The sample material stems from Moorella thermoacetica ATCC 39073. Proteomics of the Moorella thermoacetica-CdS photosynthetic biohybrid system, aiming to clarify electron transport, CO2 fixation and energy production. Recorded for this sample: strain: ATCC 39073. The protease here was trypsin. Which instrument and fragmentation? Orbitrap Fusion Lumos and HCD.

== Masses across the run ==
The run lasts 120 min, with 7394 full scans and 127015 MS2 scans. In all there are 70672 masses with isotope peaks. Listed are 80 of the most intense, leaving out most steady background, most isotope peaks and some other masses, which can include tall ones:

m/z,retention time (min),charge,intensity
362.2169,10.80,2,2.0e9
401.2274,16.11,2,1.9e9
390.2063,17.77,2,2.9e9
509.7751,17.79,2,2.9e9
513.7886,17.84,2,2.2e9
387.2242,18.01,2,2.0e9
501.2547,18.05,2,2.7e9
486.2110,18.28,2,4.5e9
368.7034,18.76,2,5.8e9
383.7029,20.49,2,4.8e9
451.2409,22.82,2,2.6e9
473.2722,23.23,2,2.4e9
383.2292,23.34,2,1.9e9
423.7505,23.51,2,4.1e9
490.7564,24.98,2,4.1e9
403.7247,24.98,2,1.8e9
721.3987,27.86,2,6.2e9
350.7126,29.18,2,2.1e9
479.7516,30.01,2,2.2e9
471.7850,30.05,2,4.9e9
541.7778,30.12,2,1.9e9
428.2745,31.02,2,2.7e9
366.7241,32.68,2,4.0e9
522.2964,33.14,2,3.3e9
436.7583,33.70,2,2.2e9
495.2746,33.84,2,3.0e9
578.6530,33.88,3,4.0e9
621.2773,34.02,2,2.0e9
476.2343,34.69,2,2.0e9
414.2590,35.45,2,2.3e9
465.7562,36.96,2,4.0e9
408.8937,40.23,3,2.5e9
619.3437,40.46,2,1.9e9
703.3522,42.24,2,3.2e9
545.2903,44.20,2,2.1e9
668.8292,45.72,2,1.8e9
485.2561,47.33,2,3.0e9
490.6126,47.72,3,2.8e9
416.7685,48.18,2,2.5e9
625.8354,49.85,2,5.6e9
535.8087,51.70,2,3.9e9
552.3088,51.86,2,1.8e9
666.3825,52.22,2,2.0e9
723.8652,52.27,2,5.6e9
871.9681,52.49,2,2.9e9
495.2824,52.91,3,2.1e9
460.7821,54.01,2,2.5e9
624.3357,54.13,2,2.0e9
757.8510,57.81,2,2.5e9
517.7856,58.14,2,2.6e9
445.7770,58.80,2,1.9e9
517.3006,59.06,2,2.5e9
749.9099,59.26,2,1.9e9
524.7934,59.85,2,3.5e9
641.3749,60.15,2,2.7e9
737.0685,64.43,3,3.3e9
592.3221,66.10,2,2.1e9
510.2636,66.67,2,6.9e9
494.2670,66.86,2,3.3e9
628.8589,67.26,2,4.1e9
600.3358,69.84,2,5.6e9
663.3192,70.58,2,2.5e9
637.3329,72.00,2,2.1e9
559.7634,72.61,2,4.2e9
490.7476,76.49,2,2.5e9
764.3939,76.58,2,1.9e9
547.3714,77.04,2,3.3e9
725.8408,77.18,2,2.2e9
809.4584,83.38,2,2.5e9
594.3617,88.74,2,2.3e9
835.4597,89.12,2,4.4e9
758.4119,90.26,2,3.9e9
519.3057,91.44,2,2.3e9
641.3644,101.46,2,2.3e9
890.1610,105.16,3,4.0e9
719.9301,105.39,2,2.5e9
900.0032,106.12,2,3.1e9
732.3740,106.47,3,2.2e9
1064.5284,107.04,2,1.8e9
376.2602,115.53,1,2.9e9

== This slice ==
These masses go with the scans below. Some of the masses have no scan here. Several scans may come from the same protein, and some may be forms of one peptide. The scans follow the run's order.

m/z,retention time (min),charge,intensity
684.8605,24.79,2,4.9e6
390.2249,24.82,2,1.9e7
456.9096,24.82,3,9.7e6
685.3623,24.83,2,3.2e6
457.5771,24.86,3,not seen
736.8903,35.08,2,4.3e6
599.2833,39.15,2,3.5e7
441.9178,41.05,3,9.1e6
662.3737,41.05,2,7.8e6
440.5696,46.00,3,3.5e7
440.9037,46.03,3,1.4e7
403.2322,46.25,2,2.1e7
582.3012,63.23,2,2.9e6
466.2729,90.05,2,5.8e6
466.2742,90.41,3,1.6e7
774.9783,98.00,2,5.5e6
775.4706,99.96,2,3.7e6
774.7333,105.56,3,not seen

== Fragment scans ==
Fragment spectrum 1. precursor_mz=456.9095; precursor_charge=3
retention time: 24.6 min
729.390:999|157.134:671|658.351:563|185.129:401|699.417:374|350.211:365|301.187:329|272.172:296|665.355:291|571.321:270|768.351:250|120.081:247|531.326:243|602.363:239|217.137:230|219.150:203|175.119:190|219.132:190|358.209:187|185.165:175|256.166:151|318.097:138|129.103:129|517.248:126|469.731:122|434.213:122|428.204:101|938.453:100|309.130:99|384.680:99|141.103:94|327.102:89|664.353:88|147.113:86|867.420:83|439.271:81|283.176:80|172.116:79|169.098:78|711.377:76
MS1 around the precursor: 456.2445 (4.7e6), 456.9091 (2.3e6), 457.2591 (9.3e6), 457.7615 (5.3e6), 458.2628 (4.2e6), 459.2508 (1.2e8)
Top hit: FVAIAVGGHGGNNR
Conf.: strong, 90%
Competing matches: none close
Protein: Dissimilatory sulfite reductase beta subunit (Moth_1629, Q2RI08)
Matched peaks: y1 (175.119), y5 (517.248), y8 (768.351), y8 2+ (384.680), y9 (867.420), y9 2+ (434.213), y10 (938.453), y10 2+ (469.731), a2 (219.150), imm. F (120.081)
Likely also present: ALASGIEPR (2+, m/z 457.26): b2 (185.129), b3 (256.166), y2 (272.172), y5 (571.321), y6 (658.351), y7 (729.390)

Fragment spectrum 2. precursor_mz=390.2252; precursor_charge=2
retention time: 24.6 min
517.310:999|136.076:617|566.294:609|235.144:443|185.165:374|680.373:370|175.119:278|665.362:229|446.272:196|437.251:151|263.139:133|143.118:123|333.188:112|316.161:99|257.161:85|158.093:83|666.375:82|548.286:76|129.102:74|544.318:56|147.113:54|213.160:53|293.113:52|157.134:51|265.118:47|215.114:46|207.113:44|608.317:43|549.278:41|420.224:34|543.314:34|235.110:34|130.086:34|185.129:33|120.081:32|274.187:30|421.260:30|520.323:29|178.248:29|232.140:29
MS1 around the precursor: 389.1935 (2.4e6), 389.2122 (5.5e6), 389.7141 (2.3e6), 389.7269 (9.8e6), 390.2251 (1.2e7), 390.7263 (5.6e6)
Top hit: VYALTGR
Conf.: very strong, 99%
Competing matches: none close
Protein: Dissimilatory sulfite reductase beta subunit (Moth_1629, Q2RI08)
Matched peaks: y1 (175.119), y2 (232.140), y3 (333.188), y4 (446.272), y5 (517.310), y6 (680.373), b2 (263.139), y1-NH3 (158.093), y2-NH3 (215.114), a2 (235.144), internal-AL-CO (157.134), internal-AL (185.129), internal-YA-CO (207.113), internal-YA (235.110), imm. Y (136.076)

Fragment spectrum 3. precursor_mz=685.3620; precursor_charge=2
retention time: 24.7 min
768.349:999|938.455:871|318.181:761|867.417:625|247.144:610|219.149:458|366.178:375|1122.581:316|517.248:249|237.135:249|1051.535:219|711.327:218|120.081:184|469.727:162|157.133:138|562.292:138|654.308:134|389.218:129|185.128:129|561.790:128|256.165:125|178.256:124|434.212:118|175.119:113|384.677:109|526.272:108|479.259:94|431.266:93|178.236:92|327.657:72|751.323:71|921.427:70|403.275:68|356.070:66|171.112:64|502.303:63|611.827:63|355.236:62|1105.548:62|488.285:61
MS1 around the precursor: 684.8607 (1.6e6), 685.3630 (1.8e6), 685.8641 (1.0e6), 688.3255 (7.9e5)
Top hit: FVAIAVGGHGGNNR with an M+1 precursor
Conf.: very strong, 99%
Competing matches: none close
Protein: Dissimilatory sulfite reductase beta subunit (Moth_1629, Q2RI08)
Matched peaks: y1 (175.119), y5 (517.248), y6 (654.308), y7 (711.327), y8 (768.349), y8 2+ (384.677), y9 (867.417), y9 2+ (434.212), y10 (938.455), y10 2+ (469.727), y11 (1051.535), y11 2+ (526.272), y12 (1122.581), y12 2+ (561.790), b2 (247.144), b3 (318.181), b4 (431.266), b5 (502.303), y8-NH3 (751.323), y10-NH3 (921.427), y12-NH3 (1105.548), a2 (219.149), internal-AI-CO (157.133), internal-VA (171.112), internal-AI (185.128), internal-AIA (256.165), internal-VAIA (355.236), imm. F (120.081), y12 2+ M+1 (562.292)

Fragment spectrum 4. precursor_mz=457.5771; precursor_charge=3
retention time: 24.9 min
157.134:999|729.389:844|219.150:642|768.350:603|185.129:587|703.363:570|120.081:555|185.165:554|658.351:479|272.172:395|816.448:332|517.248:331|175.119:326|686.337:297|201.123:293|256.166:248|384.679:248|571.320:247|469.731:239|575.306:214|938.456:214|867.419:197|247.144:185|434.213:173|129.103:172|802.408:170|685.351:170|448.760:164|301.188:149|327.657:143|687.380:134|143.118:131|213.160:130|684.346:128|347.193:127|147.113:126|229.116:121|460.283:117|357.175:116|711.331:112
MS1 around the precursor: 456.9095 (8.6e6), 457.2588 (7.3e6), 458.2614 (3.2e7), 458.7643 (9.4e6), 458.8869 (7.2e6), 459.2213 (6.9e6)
Top hit: FVAIAVGGHGGNNR with an M+2 precursor
Conf.: very strong, 99%
Competing matches: none close
Protein: Dissimilatory sulfite reductase beta subunit (Moth_1629, Q2RI08)
Matched peaks: y1 (175.119), y5 (517.248), y6 2+ (327.657), y7 (711.331), y8 (768.350), y8 2+ (384.679), y9 (867.419), y9 2+ (434.213), y10 (938.456), y10 2+ (469.731), b2 (247.144), a2 (219.150), internal-AIA (256.166), imm. F (120.081)

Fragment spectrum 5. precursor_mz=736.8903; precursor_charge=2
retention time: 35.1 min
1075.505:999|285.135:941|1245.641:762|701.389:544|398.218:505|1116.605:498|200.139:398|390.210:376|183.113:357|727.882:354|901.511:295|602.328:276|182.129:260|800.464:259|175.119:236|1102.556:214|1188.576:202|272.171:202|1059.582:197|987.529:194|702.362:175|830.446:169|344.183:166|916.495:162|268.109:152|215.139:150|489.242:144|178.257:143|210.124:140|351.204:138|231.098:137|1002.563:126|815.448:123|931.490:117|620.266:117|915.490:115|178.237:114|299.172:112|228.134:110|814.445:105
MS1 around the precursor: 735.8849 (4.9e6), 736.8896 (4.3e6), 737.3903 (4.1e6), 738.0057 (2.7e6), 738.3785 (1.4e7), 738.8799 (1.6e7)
Top hit: QVEGGTTVVINAER
Conf.: very strong, 99%
Competing matches: none close
Protein: Dissimilatory sulfite reductase beta subunit (Moth_1629, Q2RI08)
Matched peaks: y1 (175.119), y4 (489.242), y5 (602.328), y6 (701.389), y7 (800.464), y8 (901.511), y9 (1002.563), y10 (1059.582), y11 (1116.605), y12 (1245.641), b2 (228.134), b2-H2O (210.124), a2 (200.139), parent-H2O 2+ (727.882), internal-INA (299.172)

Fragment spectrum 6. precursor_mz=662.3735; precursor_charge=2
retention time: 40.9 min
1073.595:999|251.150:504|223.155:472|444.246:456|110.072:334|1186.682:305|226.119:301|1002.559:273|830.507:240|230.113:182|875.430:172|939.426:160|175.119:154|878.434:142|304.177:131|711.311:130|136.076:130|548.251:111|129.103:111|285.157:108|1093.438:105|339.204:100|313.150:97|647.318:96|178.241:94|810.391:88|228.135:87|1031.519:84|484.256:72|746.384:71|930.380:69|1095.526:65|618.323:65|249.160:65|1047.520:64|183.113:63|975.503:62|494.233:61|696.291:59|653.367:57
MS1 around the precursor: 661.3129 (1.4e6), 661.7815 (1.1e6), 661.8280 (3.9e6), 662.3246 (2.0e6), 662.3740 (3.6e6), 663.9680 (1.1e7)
Top hit: HLAGDGTAILTVR
Conf.: strong, 90%
Competing matches: none close
Protein: Dissimilatory sulfite reductase beta subunit (Moth_1629, Q2RI08)
Matched peaks: y1 (175.119), y8 (830.507), y10 (1002.559), y11 (1073.595), y12 (1186.682), b2 (251.150), b5 (494.233), b3-H2O (304.177), a2 (223.155), parent-H2O 2+ (653.367), internal-GTA (230.113), imm. H (110.072)
Likely also present: LNGVEVYPM[Oxidation]ER (2+, m/z 661.82): b2 (228.135), b3 (285.157), y4 (548.251), y5 (711.311), y7 (939.426)

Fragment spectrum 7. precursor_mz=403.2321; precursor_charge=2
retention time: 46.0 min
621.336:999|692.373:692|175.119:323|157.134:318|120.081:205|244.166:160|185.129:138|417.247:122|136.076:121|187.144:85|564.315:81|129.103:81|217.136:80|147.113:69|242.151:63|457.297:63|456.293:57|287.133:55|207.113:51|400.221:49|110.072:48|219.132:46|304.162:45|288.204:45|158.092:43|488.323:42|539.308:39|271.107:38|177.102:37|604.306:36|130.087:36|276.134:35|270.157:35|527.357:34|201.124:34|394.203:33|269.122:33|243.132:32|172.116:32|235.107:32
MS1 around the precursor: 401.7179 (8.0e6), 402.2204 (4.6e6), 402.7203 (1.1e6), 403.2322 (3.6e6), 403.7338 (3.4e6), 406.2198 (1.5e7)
Top hit: LAGFLER
Conf.: strong, 95%
Competing matches: none close
Protein: Dissimilatory sulfite reductase beta subunit (Moth_1629, Q2RI08)
Matched peaks: y1 (175.119), y2 (304.162), y3 (417.247), y4 (564.315), y5 (621.336), y6 (692.373), b2 (185.129), b3 (242.151), y1-NH3 (158.092), y2-NH3 (287.133), y3-NH3 (400.221), y5-NH3 (604.306), a2 (157.134), internal-AGF (276.134), imm. F (120.081)

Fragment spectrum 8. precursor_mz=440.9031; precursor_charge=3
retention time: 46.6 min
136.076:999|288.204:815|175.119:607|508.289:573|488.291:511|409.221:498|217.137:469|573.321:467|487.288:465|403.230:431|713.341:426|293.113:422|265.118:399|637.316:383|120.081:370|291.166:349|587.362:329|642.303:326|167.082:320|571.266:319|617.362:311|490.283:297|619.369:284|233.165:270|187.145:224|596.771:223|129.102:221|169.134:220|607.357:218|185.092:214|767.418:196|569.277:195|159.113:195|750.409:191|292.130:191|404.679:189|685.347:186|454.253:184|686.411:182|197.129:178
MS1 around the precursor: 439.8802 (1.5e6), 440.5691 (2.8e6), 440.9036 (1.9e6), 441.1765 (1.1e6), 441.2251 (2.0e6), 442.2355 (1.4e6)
Top hit: RGPEMAAVVFSR with an M+1 precursor
Conf.: very strong, 99%
Competing matches: none close
Protein: Dissimilatory sulfite reductase beta subunit (Moth_1629, Q2RI08)
Matched peaks: y1 (175.119), y3 (409.221), y4 (508.289), y5 (607.357), b5 (571.266), b6 (642.303), b7 (713.341), y4-H2O (490.283), a7 (685.347), imm. F (120.081)

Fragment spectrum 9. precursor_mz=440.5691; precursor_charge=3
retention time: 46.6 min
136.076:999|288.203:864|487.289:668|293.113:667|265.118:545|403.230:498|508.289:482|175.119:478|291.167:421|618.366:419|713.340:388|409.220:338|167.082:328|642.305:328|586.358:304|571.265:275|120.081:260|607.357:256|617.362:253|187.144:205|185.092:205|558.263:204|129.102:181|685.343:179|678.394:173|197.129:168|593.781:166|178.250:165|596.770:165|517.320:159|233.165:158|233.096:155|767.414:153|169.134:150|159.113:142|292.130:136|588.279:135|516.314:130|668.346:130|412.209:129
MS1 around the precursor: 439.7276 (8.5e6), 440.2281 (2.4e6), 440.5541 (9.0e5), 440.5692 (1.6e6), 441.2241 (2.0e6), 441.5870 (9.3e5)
Top hit: RGPEMAAVVFSR
Conf.: very strong, 99%
Competing matches: none close
Protein: Dissimilatory sulfite reductase beta subunit (Moth_1629, Q2RI08)
Matched peaks: y1 (175.119), y3 (409.220), y4 (508.289), y5 (607.357), y6 (678.394), b5 (571.265), b6 (642.305), b7 (713.340), a7 (685.343), imm. F (120.081)

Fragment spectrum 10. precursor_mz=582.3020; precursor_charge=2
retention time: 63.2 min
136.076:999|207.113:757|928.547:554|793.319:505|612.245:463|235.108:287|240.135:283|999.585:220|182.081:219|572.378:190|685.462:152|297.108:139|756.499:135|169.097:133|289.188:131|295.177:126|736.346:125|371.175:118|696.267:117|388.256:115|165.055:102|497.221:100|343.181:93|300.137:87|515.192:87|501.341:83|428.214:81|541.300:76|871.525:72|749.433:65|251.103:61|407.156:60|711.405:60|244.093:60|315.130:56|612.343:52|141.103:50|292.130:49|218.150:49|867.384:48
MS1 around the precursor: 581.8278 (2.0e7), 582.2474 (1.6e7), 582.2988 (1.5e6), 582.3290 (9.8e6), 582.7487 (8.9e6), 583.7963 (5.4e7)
Top hit: GPEMAAVVFSR
Conf.: weak, 60%
Competing matches: anything else - weak, 40%
Protein: Dissimilatory sulfite reductase beta subunit (Moth_1629, Q2RI08), if the peptide is right
Matched peaks: y7 (749.433), y5-H2O 2+ (295.177)
Likely also present: YAGDALALVAAK (2+, m/z 581.83): y2 (218.150), b2 (235.108), y3 (289.188), b3 (292.130), y4 (388.256), b4 (407.156), y5 (501.341), y6 (572.378), y7 (685.462), y8 (756.499), y9 (871.525), y10 (928.547), y11 (999.585)

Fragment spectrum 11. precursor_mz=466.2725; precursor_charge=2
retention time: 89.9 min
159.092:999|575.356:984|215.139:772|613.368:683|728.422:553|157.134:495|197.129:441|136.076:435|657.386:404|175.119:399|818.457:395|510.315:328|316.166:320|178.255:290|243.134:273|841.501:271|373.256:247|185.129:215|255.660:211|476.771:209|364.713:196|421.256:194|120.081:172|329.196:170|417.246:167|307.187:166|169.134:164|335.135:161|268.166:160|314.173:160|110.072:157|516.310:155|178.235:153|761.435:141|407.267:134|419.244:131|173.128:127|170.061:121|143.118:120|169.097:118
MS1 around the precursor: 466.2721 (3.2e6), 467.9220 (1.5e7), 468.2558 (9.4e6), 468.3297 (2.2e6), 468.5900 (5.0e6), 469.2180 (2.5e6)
Top hit: LGWPAFLK
Conf.: very strong, 98%
Competing matches: none close
Protein: Dissimilatory sulfite reductase beta subunit (Moth_1629, Q2RI08)
Matched peaks: y3 (407.267), y5 (575.356), y6 (761.435), y7 (818.457), a2 (143.118), a3 (329.196), internal-PAF (316.166), imm. F (120.081), imm. W (159.092)
Likely also present: ELAIELAFHVVR (3+, m/z 466.27): y1 (175.119), b2 (243.134), b3 (314.173), y3 (373.256), y4 (510.315), y5 (657.386), y6 (728.422), y7 (841.501)

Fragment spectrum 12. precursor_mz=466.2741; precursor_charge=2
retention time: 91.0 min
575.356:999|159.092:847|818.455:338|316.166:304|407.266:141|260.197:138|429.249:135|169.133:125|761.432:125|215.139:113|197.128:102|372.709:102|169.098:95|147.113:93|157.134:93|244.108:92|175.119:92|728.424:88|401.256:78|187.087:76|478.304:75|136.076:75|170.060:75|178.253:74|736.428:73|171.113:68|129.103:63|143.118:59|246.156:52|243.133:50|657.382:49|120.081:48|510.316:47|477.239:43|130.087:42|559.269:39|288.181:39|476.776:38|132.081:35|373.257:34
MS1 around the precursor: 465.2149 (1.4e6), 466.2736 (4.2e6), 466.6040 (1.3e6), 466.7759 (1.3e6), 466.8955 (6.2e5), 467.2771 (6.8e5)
Same precursor as scan 11. Recurring here: that scan's y3, y5, y6 and y7.
Top hit: LGWPAFLK
Conf.: very strong, 99%
Competing matches: none close
Protein: Dissimilatory sulfite reductase beta subunit (Moth_1629, Q2RI08)
Matched peaks: y1 (147.113), y2 (260.197), y3 (407.266), y4 (478.304), y5 (575.356), y5 2+ (288.181), y6 (761.432), y7 (818.455), b2 (171.113), y1-H2O (129.103), y1-NH3 (130.087), y6-NH3 2+ (372.709), a2 (143.118), internal-PA (169.098), internal-GW (244.108), internal-PAF (316.166), internal-PAFL (429.249), imm. F (120.081), imm. W (159.092)
Likely also present: ELAIELAFHVVR (3+, m/z 466.27): y1 (175.119), b2 (243.133), y3 (373.257), y4 (510.316), y5 (657.382), y6 (728.424)

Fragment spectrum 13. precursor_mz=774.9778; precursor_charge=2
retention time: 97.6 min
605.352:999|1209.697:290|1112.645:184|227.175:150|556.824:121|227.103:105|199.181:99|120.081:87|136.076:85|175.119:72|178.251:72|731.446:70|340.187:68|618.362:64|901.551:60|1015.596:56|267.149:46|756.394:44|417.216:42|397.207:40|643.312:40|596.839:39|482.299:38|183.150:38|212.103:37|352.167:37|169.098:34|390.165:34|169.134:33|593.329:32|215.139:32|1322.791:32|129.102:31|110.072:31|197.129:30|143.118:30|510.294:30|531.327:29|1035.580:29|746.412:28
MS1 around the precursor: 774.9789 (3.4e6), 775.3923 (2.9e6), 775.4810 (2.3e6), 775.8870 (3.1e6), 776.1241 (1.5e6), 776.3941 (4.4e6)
Top hit: ILLPPNGLLSAATLR
Conf.: very strong, 99%
Competing matches: none close
Protein: Dissimilatory sulfite reductase beta subunit (Moth_1629, Q2RI08)
Matched peaks: y1 (175.119), y5 (531.327), y6 (618.362), y7 (731.446), y9 (901.551), y10 (1015.596), y11 (1112.645), y11 2+ (556.824), y12 (1209.697), y12 2+ (605.352), y13 (1322.791), b2 (227.175), y12-NH3 2+ (596.839), a2 (199.181), internal-TL-H2O (197.129), internal-PN (212.103), internal-TL (215.139)

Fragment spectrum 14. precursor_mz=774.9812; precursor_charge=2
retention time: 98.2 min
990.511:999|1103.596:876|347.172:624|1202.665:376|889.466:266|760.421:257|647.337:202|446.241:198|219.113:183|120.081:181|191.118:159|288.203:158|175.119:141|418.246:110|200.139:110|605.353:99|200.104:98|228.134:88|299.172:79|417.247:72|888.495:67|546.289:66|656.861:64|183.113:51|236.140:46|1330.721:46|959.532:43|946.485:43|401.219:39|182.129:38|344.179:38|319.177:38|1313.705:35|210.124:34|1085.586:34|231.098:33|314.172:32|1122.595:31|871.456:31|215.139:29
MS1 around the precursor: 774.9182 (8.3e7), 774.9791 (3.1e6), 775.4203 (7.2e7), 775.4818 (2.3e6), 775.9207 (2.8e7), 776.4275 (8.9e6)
Top hit: ILLPPNGLLSAATLR
Conf.: weak, 60%
Competing matches: anything else - weak, 40%
Protein: Dissimilatory sulfite reductase beta subunit (Moth_1629, Q2RI08), if the peptide is right
Matched peaks: y1 (175.119), y2 (288.203), y12 2+ (605.353)

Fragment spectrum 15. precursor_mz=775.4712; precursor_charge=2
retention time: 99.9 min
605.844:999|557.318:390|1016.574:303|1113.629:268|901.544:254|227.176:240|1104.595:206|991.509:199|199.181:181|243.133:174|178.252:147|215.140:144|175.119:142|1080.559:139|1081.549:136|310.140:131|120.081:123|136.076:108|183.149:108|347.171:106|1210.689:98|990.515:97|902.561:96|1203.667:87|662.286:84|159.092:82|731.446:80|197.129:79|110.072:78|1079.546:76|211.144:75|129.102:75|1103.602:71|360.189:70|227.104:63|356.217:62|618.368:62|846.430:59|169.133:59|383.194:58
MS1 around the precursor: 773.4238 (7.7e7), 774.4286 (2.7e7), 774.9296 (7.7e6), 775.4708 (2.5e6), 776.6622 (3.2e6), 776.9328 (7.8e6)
Against scan 13, this peptide measures about 0.99 Da heavier. Recurring here: scan 13's b2, y1, y7 and y9. Moved by the same mass, divided by the ion's charge: scan 13's y10 to 1016.574, y11 to 1113.629, y11 2+ to 557.318, y12 to 1210.689, y12 2+ to 605.844.
Top hit: ILLPPN[Deamidated]GLLSAATLR
Conf.: very strong, 99%
Competing matches: none close
Protein: Dissimilatory sulfite reductase beta subunit (Moth_1629, Q2RI08)
Matched peaks: y1 (175.119), y7 (731.446), y9 (901.544), y10 (1016.574), y11 (1113.629), y11 2+ (557.318), y12 (1210.689), y12 2+ (605.844), b2 (227.176), a2 (199.181), internal-LP-CO (183.149), internal-TL-H2O (197.129), internal-LP (211.144), internal-TL (215.140), internal-PPN[Deamidated] (310.140), internal-PN[Deamidated]GL (383.194)

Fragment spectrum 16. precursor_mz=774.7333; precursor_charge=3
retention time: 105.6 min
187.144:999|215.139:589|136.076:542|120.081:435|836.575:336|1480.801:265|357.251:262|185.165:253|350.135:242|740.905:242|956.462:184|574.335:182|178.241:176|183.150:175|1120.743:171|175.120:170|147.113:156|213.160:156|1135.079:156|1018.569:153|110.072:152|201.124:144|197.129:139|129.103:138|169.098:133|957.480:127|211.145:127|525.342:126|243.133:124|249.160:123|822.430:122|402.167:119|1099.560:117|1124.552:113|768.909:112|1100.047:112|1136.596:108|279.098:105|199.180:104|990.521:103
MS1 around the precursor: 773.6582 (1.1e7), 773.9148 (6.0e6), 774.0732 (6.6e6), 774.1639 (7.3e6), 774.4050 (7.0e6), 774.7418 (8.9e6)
Top hit: TLADYLYPAFFHQDLPAPLK with an M+2 precursor
Conf.: strong, 90%
Competing matches: none close
Protein: Dissimilatory sulfite reductase beta subunit (Moth_1629, Q2RI08)
Matched peaks: y1 (147.113), y3 (357.251), y5 (525.342), y9 (1018.569), y13 (1480.801), y13 2+ (740.905), y14 2+ (822.430), b2 (215.139), y1-H2O (129.103), b2-H2O (197.129), a2 (187.144), internal-PA (169.098), internal-LP-CO (183.150), internal-LP (211.145), internal-DY (279.098), internal-ADY (350.135), imm. H (110.072), imm. F (120.081), imm. Y (136.076)

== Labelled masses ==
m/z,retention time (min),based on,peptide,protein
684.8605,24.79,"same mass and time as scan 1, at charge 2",FVAIAVGGHGGNNR,Dissimilatory sulfite reductase beta subunit (Q2RI08)
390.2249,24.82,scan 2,VYALTGR,Dissimilatory sulfite reductase beta subunit (Q2RI08)
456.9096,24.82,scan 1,FVAIAVGGHGGNNR,Dissimilatory sulfite reductase beta subunit (Q2RI08)
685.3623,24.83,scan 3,FVAIAVGGHGGNNR with an M+1 precursor,Dissimilatory sulfite reductase beta subunit (Q2RI08)
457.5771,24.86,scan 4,FVAIAVGGHGGNNR with an M+2 precursor,Dissimilatory sulfite reductase beta subunit (Q2RI08)
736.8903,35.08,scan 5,QVEGGTTVVINAER,Dissimilatory sulfite reductase beta subunit (Q2RI08)
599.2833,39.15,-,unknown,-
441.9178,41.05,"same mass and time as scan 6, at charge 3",HLAGDGTAILTVR,Dissimilatory sulfite reductase beta subunit (Q2RI08)
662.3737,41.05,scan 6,HLAGDGTAILTVR,Dissimilatory sulfite reductase beta subunit (Q2RI08)
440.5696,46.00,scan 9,RGPEMAAVVFSR,Dissimilatory sulfite reductase beta subunit (Q2RI08)
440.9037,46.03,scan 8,RGPEMAAVVFSR with an M+1 precursor,Dissimilatory sulfite reductase beta subunit (Q2RI08)
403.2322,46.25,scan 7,LAGFLER,Dissimilatory sulfite reductase beta subunit (Q2RI08)
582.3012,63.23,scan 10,GPEMAAVVFSR (uncertain),"Dissimilatory sulfite reductase beta subunit (Q2RI08), if the peptide is right"
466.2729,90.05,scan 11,LGWPAFLK,Dissimilatory sulfite reductase beta subunit (Q2RI08)
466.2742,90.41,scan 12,LGWPAFLK,Dissimilatory sulfite reductase beta subunit (Q2RI08)
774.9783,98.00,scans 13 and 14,ILLPPNGLLSAATLR,Dissimilatory sulfite reductase beta subunit (Q2RI08)
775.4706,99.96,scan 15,ILLPPN[Deamidated]GLLSAATLR,Dissimilatory sulfite reductase beta subunit (Q2RI08)
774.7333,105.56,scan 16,TLADYLYPAFFHQDLPAPLK with an M+2 precursor,Dissimilatory sulfite reductase beta subunit (Q2RI08)

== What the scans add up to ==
- Scans 1, 2, 3, 4, 5, 6, 7, 8, 9, 11, 12, 13, 15 and 16: 9 peptides of Dissimilatory sulfite reductase beta subunit (Moth_1629, Q2RI08). These scans cover residues 41-68, 76-82, 145-164, 222-235, 257-282 and 314-328 of its 355 residues. Scans 10 and 14 may belong here too.